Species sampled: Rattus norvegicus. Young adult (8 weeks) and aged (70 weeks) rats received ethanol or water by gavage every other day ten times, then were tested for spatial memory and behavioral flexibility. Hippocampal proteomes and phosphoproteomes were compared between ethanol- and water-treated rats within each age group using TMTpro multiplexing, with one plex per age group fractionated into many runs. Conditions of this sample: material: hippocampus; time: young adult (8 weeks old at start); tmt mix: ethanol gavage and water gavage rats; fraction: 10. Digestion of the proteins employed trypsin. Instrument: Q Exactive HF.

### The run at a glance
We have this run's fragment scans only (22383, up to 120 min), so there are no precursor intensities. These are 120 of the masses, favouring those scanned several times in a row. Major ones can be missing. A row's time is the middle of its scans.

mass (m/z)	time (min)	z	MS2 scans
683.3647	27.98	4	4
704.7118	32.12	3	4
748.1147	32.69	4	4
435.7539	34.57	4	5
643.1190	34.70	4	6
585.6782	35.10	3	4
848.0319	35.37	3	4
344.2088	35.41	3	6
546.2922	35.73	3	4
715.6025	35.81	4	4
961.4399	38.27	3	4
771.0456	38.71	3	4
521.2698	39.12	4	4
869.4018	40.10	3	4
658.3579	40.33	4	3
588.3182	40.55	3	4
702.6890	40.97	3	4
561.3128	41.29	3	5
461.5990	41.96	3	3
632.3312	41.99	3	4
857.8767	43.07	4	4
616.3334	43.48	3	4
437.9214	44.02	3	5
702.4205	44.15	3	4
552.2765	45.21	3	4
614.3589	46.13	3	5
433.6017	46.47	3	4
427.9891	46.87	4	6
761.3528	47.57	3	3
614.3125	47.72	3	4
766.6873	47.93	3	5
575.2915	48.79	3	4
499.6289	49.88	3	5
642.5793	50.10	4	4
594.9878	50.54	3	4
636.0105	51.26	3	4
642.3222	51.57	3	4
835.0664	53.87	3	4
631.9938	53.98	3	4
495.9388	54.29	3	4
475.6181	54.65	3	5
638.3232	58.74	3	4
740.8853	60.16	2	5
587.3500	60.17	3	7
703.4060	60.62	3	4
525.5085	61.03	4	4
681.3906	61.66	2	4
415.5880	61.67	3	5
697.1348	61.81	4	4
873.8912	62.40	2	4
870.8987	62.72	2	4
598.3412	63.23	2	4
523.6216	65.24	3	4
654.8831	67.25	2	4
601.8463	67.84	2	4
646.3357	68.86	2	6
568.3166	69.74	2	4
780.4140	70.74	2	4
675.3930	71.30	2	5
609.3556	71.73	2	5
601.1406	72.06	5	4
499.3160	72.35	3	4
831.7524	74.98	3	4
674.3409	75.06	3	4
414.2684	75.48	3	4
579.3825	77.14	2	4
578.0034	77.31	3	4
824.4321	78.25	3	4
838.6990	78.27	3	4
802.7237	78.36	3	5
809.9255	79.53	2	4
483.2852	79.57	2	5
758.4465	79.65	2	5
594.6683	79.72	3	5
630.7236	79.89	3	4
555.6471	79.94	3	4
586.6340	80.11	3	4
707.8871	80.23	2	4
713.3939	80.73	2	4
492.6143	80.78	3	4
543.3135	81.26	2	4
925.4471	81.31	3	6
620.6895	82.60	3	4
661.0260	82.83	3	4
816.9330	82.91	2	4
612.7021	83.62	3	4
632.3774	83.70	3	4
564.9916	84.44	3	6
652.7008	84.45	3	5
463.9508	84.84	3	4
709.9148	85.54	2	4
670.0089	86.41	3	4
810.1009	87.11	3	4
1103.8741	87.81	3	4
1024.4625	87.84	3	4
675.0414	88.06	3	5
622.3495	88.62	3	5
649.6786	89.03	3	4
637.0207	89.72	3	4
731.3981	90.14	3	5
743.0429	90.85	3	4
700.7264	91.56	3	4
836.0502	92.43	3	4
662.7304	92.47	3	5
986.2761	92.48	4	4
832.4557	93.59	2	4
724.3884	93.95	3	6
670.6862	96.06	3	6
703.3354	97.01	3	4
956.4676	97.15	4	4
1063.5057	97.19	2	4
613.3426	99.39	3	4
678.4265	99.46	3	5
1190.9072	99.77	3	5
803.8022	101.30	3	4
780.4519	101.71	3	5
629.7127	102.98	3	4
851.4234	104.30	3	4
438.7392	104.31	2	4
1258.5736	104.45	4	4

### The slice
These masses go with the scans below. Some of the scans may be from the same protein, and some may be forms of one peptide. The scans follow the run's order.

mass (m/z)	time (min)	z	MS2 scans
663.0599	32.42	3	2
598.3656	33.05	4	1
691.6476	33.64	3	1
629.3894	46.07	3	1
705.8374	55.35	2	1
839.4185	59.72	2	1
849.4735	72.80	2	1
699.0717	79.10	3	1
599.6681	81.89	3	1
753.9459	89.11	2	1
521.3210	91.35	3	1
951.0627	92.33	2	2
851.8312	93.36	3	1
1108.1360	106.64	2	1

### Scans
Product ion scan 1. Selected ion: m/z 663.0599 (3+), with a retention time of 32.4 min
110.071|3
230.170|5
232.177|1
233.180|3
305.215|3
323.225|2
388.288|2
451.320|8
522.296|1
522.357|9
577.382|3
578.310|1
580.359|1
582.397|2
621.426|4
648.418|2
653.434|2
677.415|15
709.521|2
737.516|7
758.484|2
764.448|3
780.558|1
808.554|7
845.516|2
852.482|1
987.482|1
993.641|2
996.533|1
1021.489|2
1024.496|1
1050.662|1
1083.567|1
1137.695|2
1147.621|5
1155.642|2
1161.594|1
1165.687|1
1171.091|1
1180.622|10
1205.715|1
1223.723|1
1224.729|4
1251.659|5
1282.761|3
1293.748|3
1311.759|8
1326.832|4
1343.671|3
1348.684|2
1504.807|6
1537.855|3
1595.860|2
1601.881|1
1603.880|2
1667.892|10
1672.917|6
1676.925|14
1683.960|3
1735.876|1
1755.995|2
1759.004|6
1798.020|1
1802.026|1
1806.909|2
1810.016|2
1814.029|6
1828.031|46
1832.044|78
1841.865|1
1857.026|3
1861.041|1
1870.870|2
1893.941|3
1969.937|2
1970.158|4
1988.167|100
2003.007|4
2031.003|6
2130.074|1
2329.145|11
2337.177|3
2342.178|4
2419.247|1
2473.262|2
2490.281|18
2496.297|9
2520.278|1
Proposed peptide: (+304.21)-K(+304.21)APSGSSSPEK(+304.21)
Confidence: high
Identified fragments:
  677.415 y3
  451.320 y1
  808.554 b2
  737.516 b1
  305.215 cleaved tag
  764.448 y4
  709.521 a1
  780.558 a2
  1205.715 b7-18
  1223.723 b7
  580.359 y2

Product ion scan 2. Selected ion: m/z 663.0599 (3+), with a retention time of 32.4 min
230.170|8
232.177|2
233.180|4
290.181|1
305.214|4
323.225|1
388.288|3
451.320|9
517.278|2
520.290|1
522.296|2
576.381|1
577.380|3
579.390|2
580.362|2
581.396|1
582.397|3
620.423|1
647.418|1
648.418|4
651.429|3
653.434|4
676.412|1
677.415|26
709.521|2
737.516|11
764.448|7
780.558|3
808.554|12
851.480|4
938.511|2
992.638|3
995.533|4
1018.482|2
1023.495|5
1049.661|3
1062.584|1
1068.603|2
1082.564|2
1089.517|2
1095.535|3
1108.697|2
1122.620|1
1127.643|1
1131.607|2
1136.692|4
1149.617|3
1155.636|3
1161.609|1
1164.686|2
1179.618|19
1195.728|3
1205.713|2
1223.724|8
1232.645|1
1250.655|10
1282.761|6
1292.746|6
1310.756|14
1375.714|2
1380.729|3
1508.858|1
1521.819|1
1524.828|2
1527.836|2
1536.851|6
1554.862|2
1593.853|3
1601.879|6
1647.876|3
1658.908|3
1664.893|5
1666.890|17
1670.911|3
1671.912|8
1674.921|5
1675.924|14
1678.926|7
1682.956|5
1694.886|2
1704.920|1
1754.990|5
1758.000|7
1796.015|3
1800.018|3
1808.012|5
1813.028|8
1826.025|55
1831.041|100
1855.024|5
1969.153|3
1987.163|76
Same precursor as scan 1 and at about the same time. Shared peaks include scan 1's b1, b2, b7, y1, y2, y3 and y4.
Proposed peptide: (+304.21)-K(+304.21)APSGSSSPEK(+304.21)
Confidence: very high
Identified fragments:
  1987.163 p
  677.415 y3
  1179.618 y9
  1310.756 b8
  808.554 b2
  737.516 b1
  1250.655 y10
  451.320 y1
  1223.724 b7
  764.448 y4
  1282.761 a8
  1292.746 b8-18
  1536.851 b10
  851.480 y5
  305.214 cleaved tag
  1136.692 b6
  995.533 y7
  992.638 b4
  1195.728 a7
  780.558 a2
  1049.661 b5
  580.362 y2
  1082.564 y8
  938.511 y6
  1108.697 a6
  709.521 a1
  1205.713 b7-18
  1161.609 y9-18
  1508.858 a10
  1232.645 y10-18

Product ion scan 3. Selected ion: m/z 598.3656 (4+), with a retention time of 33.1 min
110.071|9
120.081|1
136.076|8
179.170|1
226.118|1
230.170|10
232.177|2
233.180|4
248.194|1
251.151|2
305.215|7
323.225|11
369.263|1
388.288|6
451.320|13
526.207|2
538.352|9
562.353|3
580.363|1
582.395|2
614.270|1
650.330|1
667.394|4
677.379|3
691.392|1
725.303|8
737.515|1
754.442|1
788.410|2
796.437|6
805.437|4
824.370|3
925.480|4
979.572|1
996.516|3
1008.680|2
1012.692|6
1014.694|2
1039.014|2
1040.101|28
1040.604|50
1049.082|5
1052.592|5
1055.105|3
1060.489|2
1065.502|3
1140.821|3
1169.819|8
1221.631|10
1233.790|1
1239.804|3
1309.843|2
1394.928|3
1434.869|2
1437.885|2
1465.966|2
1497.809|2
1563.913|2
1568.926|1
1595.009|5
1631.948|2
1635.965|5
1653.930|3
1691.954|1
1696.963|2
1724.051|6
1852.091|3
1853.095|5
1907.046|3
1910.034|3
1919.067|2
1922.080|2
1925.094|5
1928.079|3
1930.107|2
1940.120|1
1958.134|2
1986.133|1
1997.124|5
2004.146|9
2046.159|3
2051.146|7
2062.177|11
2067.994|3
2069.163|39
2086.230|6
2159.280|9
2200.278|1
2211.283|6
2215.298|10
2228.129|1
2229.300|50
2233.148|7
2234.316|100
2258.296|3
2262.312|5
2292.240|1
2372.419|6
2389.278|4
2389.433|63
Proposed peptide: (+304.21)-K(+304.21)K(+304.21)PQAEEESK(+304.21)
Confidence: high
Identified fragments:
  451.320 y1
  1221.631 y8
  538.352 y2
  1169.819 b2
  305.215 cleaved tag
  1724.051 b7
  796.437 y4
  1595.009 b6
  1853.095 b8
  667.394 y3
  925.480 y5
  996.516 y6
  1394.928 b4
  1653.930 y9
  1465.966 b5
  1940.120 b9
  369.263 b1^2
  737.515 b1

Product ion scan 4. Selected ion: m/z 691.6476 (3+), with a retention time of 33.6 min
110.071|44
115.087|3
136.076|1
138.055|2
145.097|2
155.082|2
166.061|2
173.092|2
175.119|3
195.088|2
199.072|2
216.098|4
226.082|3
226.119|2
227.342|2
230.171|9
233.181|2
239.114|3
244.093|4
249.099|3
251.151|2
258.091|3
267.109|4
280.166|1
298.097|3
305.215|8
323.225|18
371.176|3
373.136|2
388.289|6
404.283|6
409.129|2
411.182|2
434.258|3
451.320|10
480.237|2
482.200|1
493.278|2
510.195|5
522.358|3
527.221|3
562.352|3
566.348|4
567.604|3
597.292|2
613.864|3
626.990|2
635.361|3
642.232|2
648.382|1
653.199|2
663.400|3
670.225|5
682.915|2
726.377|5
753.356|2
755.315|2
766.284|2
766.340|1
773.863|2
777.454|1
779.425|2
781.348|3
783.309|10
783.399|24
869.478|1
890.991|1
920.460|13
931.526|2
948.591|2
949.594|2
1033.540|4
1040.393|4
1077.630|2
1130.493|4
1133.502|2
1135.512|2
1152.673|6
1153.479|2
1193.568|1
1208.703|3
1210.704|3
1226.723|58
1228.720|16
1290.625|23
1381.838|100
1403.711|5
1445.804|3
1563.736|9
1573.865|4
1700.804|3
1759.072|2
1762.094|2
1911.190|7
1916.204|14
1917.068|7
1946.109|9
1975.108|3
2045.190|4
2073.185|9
Proposed peptide: NEEHC(+57.02)LPC(+57.02)LHGC(+57.02)DK(+304.21)
Confidence: very high
Identified fragments:
  110.071 immonium H
  783.399 y4
  1290.625 y8
  920.460 y5
  783.309 b6
  451.320 y1
  1563.736 y10
  305.215 cleaved tag
  670.225 b5
  1403.711 y9
  726.377 y3
  510.195 b4
  244.093 b2
  1040.393 b8
  566.348 y2
  216.098 a2
  1033.540 y6
  371.176 int. C(+57.02)LP
  1700.804 y11
  567.604 y11^3
  226.082 b2-18
  373.136 b3
  642.232 a5
  766.284 b6-17
  597.292 y7^2
  653.199 b5-17
  411.182 int. HC(+57.02)L
  773.863 y10-17^2
  1153.479 b9
  755.315 a6
  1193.568 y7
  482.200 a4

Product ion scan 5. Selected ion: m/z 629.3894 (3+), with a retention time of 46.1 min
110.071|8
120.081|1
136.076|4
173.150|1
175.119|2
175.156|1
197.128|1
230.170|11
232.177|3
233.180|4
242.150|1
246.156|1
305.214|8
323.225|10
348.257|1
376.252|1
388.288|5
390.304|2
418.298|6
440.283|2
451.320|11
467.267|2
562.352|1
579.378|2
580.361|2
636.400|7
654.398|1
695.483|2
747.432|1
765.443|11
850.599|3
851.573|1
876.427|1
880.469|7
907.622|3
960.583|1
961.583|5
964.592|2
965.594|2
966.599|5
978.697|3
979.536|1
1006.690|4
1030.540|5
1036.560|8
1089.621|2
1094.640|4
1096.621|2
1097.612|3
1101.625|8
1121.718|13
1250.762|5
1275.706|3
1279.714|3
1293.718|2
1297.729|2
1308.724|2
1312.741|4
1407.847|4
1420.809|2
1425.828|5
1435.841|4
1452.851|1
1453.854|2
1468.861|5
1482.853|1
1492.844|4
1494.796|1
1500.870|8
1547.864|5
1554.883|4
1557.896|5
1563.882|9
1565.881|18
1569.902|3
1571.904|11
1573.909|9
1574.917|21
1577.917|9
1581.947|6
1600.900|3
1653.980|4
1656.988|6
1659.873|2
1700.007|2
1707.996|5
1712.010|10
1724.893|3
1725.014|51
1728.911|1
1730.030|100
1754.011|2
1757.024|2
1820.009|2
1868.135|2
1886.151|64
Proposed peptide: (+304.21)-LK(+304.21)GVDEGQK(+304.21)
Confidence: very high
Identified fragments:
  1886.151 p
  1121.718 b5
  765.443 y4
  451.320 y1
  305.214 cleaved tag
  1036.560 y7
  880.469 y5
  636.400 y3
  418.298 b1
  1250.762 b6
  1468.861 y8
  1435.841 b8
  1006.690 b4
  1407.847 a8
  907.622 b3
  978.697 a4
  850.599 b2
  390.304 a1
  579.378 y2
  747.432 y4-18
  979.536 y6
  562.352 y2-17
  654.398 b7^2

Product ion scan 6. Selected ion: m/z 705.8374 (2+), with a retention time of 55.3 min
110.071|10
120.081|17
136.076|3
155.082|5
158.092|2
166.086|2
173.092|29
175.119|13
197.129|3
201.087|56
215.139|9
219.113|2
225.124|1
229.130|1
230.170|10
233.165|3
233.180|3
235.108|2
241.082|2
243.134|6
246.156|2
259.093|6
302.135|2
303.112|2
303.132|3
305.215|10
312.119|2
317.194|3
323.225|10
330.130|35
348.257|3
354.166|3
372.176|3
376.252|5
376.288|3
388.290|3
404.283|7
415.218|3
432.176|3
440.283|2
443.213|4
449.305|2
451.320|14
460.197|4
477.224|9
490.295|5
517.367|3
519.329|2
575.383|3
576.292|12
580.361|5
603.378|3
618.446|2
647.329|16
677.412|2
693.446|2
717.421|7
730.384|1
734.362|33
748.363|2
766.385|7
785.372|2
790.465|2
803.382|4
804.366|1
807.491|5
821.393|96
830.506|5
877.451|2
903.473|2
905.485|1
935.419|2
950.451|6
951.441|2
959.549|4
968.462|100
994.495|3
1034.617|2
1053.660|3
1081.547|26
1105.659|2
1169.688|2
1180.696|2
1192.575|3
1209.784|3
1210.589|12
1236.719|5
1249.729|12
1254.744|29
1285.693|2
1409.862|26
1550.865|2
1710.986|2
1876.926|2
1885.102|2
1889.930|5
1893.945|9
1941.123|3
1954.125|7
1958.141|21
Proposed peptide: AEELFSSAVC(+57.02)AAR
Confidence: very high
Identified fragments:
  968.462 y9
  821.393 y8
  201.087 b2
  330.130 b3
  734.362 y7
  173.092 a2
  1081.547 y10
  120.081 immonium F
  647.329 y6
  175.119 y1
  1210.589 y11
  576.292 y5
  477.224 y4
  215.139 int. EL-28
  950.451 y9-18
  259.093 int. EE
  243.134 int. EL
  803.382 y8-18
  460.197 y4-17
  443.213 b4
  317.194 y3
  1192.575 y11-18
  415.218 a4
  354.166 int. EEL-18
  372.176 int. EEL
  246.156 y2
  158.092 y1-17
  951.441 y9-17
  312.119 b3-18
  241.082 int. EE-18
  302.135 a3
  303.112 int. C(+57.02)AA
  235.108 int. FS
  229.130 y2-17
  804.366 y8-17
  225.124 int. EL-18

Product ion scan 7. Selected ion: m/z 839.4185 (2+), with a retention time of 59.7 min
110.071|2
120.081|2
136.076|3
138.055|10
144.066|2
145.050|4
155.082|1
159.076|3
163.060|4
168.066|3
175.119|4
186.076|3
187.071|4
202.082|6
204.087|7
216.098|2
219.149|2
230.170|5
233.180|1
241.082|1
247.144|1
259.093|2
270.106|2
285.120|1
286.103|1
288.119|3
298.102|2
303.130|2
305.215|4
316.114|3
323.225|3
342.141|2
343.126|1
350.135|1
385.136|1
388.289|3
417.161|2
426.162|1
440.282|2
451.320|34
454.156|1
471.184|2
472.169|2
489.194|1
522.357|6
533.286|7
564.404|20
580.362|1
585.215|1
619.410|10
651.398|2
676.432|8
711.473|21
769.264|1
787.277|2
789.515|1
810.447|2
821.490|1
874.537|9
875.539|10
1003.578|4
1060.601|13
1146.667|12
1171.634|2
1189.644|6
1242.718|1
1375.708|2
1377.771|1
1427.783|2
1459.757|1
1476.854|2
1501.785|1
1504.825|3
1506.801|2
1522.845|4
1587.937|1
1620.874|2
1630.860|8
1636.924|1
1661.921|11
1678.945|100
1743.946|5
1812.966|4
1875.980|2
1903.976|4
Proposed peptide: SNTGEEGEYFLK(+304.21)
Confidence: very high
Identified fragments:
  451.320 y1
  711.473 y3
  564.404 y2
  1060.601 y6
  875.539 y4 isotope
  874.537 y4
  1189.644 y7
  202.082 b2
  305.215 cleaved tag
  1003.578 y5
  288.119 int. TGE
  136.076 immonium Y
  316.114 int. GEE
  120.081 immonium F
  298.102 int. GEE-18
  270.106 int. TGE-18
  303.130 b3
  1171.634 y7-18
  472.169 b5-17
  342.141 b4-18
  1375.708 y9
  471.184 b5-18
  787.277 b8-17
  417.161 int. TGEE
  285.120 b3-18
  350.135 int. GEY
  343.126 b4-17
  489.194 b5
  286.103 b3-17

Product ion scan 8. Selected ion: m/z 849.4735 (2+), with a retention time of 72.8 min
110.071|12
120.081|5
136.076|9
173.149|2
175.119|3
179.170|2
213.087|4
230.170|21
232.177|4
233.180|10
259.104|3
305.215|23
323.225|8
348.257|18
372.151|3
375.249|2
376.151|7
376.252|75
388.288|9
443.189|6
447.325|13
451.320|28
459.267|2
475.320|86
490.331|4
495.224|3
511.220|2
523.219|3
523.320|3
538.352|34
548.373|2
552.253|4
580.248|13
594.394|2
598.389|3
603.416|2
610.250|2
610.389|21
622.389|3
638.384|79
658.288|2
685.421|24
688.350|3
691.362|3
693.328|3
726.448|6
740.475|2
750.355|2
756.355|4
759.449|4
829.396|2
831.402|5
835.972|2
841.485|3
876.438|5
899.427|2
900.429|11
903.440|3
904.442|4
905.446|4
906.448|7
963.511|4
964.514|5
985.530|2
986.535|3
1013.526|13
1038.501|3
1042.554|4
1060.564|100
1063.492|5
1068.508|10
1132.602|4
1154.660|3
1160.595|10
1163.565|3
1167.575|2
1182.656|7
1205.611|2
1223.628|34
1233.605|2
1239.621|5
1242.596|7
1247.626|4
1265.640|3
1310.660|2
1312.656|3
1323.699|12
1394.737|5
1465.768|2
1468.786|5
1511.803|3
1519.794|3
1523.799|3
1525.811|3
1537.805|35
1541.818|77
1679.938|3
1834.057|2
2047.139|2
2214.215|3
Proposed peptide: (+304.21)-AVYPDYFSK(+304.21)
Confidence: very high
Identified fragments:
  1060.564 y6
  475.320 b2
  638.384 b3
  376.252 b1
  1223.628 y7
  538.352 y2
  451.320 y1
  685.421 y3
  305.215 cleaved tag
  610.389 a3
  348.257 a1
  447.325 a2
  1013.526 b6
  1160.595 b7
  136.076 immonium Y
  376.151 int. YPD
  120.081 immonium F
  1247.626 b8
  1042.554 y6-18
  213.087 int. PD
  963.511 y5
  1132.602 a7
  523.219 int. PDYF
  985.530 a6
  1205.611 y7-18
  610.250 int. PDYFS

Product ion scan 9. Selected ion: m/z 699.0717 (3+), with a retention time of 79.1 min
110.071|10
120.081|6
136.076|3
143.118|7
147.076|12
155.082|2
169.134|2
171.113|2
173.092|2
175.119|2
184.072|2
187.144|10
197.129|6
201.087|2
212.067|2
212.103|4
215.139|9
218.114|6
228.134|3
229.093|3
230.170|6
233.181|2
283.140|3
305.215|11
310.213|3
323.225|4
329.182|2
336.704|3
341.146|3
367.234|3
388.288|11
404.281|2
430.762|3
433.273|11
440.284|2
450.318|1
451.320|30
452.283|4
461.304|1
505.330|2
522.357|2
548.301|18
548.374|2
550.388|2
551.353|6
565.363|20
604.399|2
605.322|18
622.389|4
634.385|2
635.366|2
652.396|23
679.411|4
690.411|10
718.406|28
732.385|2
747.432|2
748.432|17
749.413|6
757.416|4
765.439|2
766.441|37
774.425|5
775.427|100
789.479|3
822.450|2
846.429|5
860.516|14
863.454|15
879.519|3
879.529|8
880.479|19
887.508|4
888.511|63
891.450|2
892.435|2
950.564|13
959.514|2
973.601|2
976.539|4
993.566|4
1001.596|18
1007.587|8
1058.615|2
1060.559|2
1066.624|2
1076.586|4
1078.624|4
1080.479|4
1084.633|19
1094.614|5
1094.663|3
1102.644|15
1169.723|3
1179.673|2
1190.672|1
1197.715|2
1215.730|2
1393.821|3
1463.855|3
Proposed peptide: (+304.21)-QN(+0.98)GIGILTLNNSNK(+304.21)
Confidence: very high
Identified fragments:
  775.427 b5
  888.511 b6
  766.441 y4
  451.320 y1
  718.406 b4
  652.396 y3
  565.363 y2
  880.479 y5
  1084.633 b8-18
  548.301 b2
  1001.596 b7
  605.322 b3
  748.432 y4-18
  863.454 y5-17
  1102.644 b8
  860.516 a6
  433.273 b1
  305.215 cleaved tag
  187.144 int. LT-28
  690.411 a4
  215.139 int. LT
  143.118 int. GI-28
  749.413 y4-17
  197.129 int. LT-18
  1094.614 y7
  993.566 y6
  976.539 y6-17
  757.416 b5-18
  229.093 int. NN
  228.134 int. LN
  171.113 int. GI
  634.385 y3-18
  747.432 a5
  1215.730 b9
  635.366 y3-17
  973.601 a7
  1197.715 b9-18
  329.182 int. TLN
  1190.672 y8-17

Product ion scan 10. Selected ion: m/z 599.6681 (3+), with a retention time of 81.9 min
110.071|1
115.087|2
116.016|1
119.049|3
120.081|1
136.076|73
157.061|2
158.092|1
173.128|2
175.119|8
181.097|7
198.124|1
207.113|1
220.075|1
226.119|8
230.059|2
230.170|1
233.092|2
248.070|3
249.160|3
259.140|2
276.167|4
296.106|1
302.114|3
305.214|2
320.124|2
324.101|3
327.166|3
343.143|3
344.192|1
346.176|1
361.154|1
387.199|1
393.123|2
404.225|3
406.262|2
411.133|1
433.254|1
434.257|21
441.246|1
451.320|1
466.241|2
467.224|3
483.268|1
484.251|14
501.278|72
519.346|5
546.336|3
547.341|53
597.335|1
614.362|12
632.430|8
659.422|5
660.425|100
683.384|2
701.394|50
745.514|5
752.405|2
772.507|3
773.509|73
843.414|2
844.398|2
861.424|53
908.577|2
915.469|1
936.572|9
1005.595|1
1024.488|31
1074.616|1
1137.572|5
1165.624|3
Proposed peptide: (+304.21)-ELLLYC(+57.02)SLPQTR
Confidence: very high
Identified fragments:
  660.425 b3
  136.076 immonium Y
  773.509 b4
  501.278 y4
  547.341 b2
  861.424 y7
  701.394 y6
  1024.488 y8
  434.257 b1
  484.251 y4-17
  614.362 y5
  936.572 b5
  632.430 a3
  226.119 int. PQ
  175.119 y1
  1137.572 y9
  745.514 a4
  519.346 a2
  276.167 y2
  327.166 int. PQT
  404.225 y3
  1165.624 b7-18
  343.143 int. C(+57.02)SL-18
  324.101 int. YC(+57.02)
  248.070 int. C(+57.02)S
  843.414 y7-18
  908.577 a5
  844.398 y7-17
  406.262 a1
  393.123 int. YC(+57.02)S-18
  683.384 y6-18
  230.059 int. C(+57.02)S-18
  259.140 y2-17
  305.214 cleaved tag
  387.199 y3-17
  361.154 int. C(+57.02)SL
  198.124 int. PQ-28
  158.092 y1-17
  220.075 int. C(+57.02)S-28
  597.335 y5-17
  411.133 int. YC(+57.02)S
  483.268 y4-18
  296.106 int. YC(+57.02)-28

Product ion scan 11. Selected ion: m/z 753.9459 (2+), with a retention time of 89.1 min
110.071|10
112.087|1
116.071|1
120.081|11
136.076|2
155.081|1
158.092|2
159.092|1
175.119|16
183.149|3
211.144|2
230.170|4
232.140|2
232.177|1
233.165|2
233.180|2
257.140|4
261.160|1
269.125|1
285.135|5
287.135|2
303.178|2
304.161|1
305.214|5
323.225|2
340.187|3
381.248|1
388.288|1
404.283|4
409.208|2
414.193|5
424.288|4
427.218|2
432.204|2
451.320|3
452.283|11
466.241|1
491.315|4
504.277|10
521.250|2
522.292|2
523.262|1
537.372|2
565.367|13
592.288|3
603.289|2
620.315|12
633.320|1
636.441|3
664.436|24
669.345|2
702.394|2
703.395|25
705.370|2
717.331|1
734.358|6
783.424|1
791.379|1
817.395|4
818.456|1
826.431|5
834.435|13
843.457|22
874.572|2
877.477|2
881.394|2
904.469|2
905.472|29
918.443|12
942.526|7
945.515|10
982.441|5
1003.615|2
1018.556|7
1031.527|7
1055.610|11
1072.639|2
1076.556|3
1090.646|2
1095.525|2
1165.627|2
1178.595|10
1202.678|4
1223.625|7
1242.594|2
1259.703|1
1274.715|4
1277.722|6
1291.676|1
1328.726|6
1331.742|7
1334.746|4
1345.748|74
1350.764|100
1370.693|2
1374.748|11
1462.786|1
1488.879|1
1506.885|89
Proposed peptide: (+304.21)-FLVPIESIER
Confidence: very high
Identified fragments:
  1506.885 p
  664.436 b3
  843.457 y7
  175.119 y1
  565.367 b2
  452.283 b1
  1055.610 y9
  120.081 immonium F
  504.277 y4
  942.526 y8
  826.431 y7-17
  305.214 cleaved tag
  424.288 a1
  340.187 int. PIE
  636.441 a3
  1003.615 b6
  874.572 b5
  427.218 int. PIES
  1090.646 b7
  158.092 y1-17
  1072.639 b7-18
  669.345 int. PIESIE
  537.372 a2
  287.135 y2-17
  112.087 immonium R-17
  304.161 y2
  633.320 y5
Probably co-isolated: (+304.21)-VSPDMAIFITM(+15.99)NPGYAGR/3 at m/z 754.05, with y2 232.140, y3 303.178, y4 466.241, b2 491.315, y5 523.262, y6 620.315, b4 703.395, y7 734.358, b5 834.435, y8 881.394, b6 905.472, y9 982.441, b7 1018.556, y10 1095.525, b8 1165.627, y11 1242.594

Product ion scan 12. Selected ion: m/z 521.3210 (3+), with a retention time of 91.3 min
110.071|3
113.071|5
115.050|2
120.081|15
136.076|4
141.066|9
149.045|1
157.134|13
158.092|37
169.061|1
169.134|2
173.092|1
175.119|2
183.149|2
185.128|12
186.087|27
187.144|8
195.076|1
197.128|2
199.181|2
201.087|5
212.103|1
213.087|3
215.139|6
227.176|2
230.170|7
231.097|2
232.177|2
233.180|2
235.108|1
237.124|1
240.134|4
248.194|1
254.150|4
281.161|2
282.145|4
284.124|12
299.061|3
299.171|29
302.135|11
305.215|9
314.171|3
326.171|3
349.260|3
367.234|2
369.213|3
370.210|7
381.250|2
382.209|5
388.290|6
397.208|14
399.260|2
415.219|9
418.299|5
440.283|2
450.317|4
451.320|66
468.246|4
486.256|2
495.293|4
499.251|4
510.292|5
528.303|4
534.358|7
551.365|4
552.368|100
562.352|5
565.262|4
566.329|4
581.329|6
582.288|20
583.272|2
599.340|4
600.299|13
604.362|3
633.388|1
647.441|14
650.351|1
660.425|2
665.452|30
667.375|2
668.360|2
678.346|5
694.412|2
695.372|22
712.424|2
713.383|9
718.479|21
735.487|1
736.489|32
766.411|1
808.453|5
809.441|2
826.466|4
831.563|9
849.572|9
Proposed peptide: NAIAETIIALTK(+304.21)
Confidence: very high
Identified fragments:
  552.368 y2
  451.320 y1
  158.092 a2
  736.489 y4
  665.452 y3
  299.171 b3
  186.087 b2
  695.372 b7-18
  718.479 y4-18
  582.288 b6-18
  647.441 y3-18
  600.299 b6
  157.134 int. AI-28
  185.128 int. AI
  284.124 int. AET-18
  302.135 int. AET
  713.383 b7
  831.563 y5-18
  849.572 y5
  415.219 int. IAET
  305.215 cleaved tag
  187.144 int. TI-28
  370.210 b4
  534.358 y2-18
  215.139 int. TI
  201.087 int. AE
  808.453 b8-18
  499.251 b5
  282.145 b3-17
  826.466 b8
  213.087 int. ET-18
  314.171 int. IAE
  583.272 b6-17
  281.161 b3-18
  199.181 int. II-28
  399.260 int. TIIA
  227.176 int. II
  197.128 int. TI-18
  231.097 int. ET
  809.441 b8-17
  169.061 b2-17
  173.092 int. AE-28

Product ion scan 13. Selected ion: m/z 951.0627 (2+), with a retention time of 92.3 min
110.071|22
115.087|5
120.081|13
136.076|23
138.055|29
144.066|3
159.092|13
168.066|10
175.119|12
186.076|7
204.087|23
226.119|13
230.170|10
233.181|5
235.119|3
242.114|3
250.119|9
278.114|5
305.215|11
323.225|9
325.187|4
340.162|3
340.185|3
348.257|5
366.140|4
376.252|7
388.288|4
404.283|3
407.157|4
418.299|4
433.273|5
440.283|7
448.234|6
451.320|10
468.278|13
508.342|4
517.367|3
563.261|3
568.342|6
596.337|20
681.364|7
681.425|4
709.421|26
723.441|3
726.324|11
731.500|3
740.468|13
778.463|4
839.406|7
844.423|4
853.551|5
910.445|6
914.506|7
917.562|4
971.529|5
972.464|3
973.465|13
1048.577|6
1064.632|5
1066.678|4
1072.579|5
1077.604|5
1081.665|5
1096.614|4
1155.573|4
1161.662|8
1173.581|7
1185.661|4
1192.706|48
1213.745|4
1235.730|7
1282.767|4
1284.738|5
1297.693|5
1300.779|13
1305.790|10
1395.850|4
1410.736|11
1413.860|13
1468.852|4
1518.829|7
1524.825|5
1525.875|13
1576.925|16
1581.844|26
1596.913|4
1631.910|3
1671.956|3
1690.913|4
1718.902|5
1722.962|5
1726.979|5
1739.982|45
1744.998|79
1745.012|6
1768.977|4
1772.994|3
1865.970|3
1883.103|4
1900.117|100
Proposed peptide: (+304.21)-AGYLPQNIPLEIIR
Confidence: very high
Identified fragments:
  1192.706 y10
  709.421 b4
  136.076 immonium Y
  596.337 b3
  740.468 y6
  1525.875 y13
  175.119 y1
  305.215 cleaved tag
  1305.790 y11
  1161.662 b8
  376.252 b1
  568.342 a3
  1048.577 b7
  433.273 b2
  348.257 a1
  853.551 y7
  681.425 a4
  325.187 int. NIP
  1468.852 y12
  340.162 int. PQN
  340.185 int. PLE
  723.441 y6-17

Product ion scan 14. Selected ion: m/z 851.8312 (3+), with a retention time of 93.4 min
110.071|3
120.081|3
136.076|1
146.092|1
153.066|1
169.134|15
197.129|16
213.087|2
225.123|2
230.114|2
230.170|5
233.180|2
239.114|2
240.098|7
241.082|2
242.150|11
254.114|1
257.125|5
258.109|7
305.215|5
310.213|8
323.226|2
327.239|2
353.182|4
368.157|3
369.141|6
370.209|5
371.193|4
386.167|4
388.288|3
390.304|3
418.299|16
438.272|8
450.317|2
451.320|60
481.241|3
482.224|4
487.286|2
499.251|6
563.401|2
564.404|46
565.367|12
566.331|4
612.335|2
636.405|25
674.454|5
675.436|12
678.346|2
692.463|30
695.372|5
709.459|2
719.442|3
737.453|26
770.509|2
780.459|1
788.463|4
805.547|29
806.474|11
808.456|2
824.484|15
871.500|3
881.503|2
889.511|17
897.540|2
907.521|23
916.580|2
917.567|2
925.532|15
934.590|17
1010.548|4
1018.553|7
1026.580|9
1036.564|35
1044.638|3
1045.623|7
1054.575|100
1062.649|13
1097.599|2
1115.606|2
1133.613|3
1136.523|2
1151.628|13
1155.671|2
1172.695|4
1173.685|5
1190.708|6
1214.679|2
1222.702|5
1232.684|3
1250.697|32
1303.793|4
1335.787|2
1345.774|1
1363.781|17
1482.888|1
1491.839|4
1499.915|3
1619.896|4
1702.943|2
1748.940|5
Proposed peptide: (+304.21)-IFATSTEPVLQQELQLK(+304.21)
Confidence: very high
Identified fragments:
  1054.575 b7
  451.320 y1
  564.404 y2
  1036.564 b7-18
  1250.697 b9
  692.463 y3
  805.547 y4
  737.453 b4
  636.405 b3
  907.521 b6-18
  934.590 y5
  1363.781 b10
  197.129 int. PV
  418.299 b1
  824.484 b5
  925.532 b6
  169.134 int. PV-28
  1151.628 b8
  1062.649 y6
  675.436 y3-17
  565.367 b2
  806.474 b5-18
  242.150 int. LQ
  1026.580 a7
  438.272 int. PVLQ
  310.213 int. PVL
  240.098 int. QE-18
  1045.623 y6-17
  258.109 int. QE
  1190.708 y7
  499.251 int. LQQE
  695.372 int. PVLQQE
  305.215 cleaved tag
  674.454 y3-18
  257.125 int. QQ
  1748.940 b13
  1222.702 a9
  1173.685 y7-17
  370.209 int. LQQ
  386.167 int. QQE
  1491.839 b11
  371.193 int. QEL
  353.182 int. QEL-18
  566.331 int. PVLQQ
  1619.896 b12
  1172.695 y7-18
  1303.793 y8
  390.304 a1
  719.442 b4-18
  1499.915 y10
  368.157 int. QQE-18
  1044.638 y6-18
  1133.613 b8-18
  120.081 immonium F
  1232.684 b9-18
  709.459 a4
  916.580 y5-18
  917.567 y5-17
  897.540 a6
  230.114 int. QE-28
  1335.787 a10
  1345.774 b10-18
  1482.888 y10-17

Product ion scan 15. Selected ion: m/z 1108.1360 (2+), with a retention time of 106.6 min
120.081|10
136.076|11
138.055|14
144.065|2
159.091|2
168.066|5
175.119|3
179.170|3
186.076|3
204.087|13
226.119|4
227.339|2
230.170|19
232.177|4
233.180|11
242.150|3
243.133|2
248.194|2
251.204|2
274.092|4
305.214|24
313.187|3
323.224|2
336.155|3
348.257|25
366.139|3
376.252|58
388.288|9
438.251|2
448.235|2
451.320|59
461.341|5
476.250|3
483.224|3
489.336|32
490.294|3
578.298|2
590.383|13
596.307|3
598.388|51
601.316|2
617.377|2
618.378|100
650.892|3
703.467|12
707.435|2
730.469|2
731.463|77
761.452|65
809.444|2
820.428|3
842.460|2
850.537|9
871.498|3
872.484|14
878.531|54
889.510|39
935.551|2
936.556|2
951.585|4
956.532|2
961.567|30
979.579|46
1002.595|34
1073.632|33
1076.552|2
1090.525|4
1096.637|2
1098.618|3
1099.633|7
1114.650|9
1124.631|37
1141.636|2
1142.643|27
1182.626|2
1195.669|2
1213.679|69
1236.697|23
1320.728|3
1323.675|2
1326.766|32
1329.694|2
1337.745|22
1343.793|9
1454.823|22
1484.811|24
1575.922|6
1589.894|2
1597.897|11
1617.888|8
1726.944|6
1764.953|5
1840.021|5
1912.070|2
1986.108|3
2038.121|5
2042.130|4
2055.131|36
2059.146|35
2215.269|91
Proposed peptide: (+304.21)-ALEIFTYALQYFK(+304.21)
Confidence: very high
Identified fragments:
  618.378 b3
  2215.269 p
  731.463 b4
  1213.679 b8
  761.452 y3
  451.320 y1
  376.252 b1
  878.531 b5
  598.388 y2
  979.579 b6
  889.510 y4
  1124.631 b7-18
  1002.595 y5
  1073.632 y6
  1326.766 b9
  489.336 b2
  961.567 b6-18
  1142.643 b7
  348.257 a1
  1484.811 y9
  305.214 cleaved tag
  1236.697 y7
  1337.745 y8
  1454.823 b10
  872.484 y4-17
  590.383 a3
  703.467 a4
  136.076 immonium Y
  1597.897 y10
  120.081 immonium F
  1114.650 a7
  850.537 a5
  1617.888 b11
  1099.633 p-17^2
  1726.944 y11
  461.341 a2
  1764.953 b12
  1840.021 y12
  951.585 a6
  242.150 int. LQ
  871.498 y4-18
  313.187 int. ALQ
  1320.728 y8-17
  483.224 int. FTYA
  476.250 int. YALQ
  336.155 int. TYA
  1589.894 a11
  1195.669 b8-18
  243.133 int. LE

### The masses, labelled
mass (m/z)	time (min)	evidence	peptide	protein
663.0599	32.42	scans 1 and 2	(+304.21)-K(+304.21)APSGSSSPEK(+304.21)	Ank3
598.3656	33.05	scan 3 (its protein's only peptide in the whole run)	(+304.21)-K(+304.21)K(+304.21)PQAEEESK(+304.21)	Bod1l1 (rests on one peptide)
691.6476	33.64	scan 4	NEEHC(+57.02)LPC(+57.02)LHGC(+57.02)DK(+304.21)	Mycbp2
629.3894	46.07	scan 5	(+304.21)-LK(+304.21)GVDEGQK(+304.21)	Ank3
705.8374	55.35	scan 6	AEELFSSAVC(+57.02)AAR	Pdxp
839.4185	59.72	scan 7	SNTGEEGEYFLK(+304.21)	Nova2
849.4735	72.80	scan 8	(+304.21)-AVYPDYFSK(+304.21)	Ndufb9
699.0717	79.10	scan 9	(+304.21)-QN(+0.98)GIGILTLNNSNK(+304.21)	Echdc1
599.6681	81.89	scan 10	(+304.21)-ELLLYC(+57.02)SLPQTR	Snta1
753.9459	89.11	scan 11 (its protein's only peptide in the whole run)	(+304.21)-FLVPIESIER	Endog (rests on one peptide)
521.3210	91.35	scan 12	NAIAETIIALTK(+304.21)	Mycbp2
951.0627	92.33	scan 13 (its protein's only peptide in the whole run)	(+304.21)-AGYLPQNIPLEIIR	Trhde (rests on one peptide)
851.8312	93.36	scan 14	(+304.21)-IFATSTEPVLQQELQLK(+304.21)	Mycbp2
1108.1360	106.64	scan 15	(+304.21)-ALEIFTYALQYFK(+304.21)	Hspa12a

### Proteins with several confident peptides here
- Scans 1, 2 and 5: 2 peptides of Ankyrin 3 (Ank3, A0ABK0M8U1). These scans cover residues 2619-2629 and 3276-3284 of its 4292 residues.
- Scans 4, 12 and 14: 3 peptides of RCR-type E3 ubiquitin transferase (Mycbp2, A0A8I6A2N3). These scans cover residues 600-616, 4384-4395 and 4589-4602 of its 4865 residues.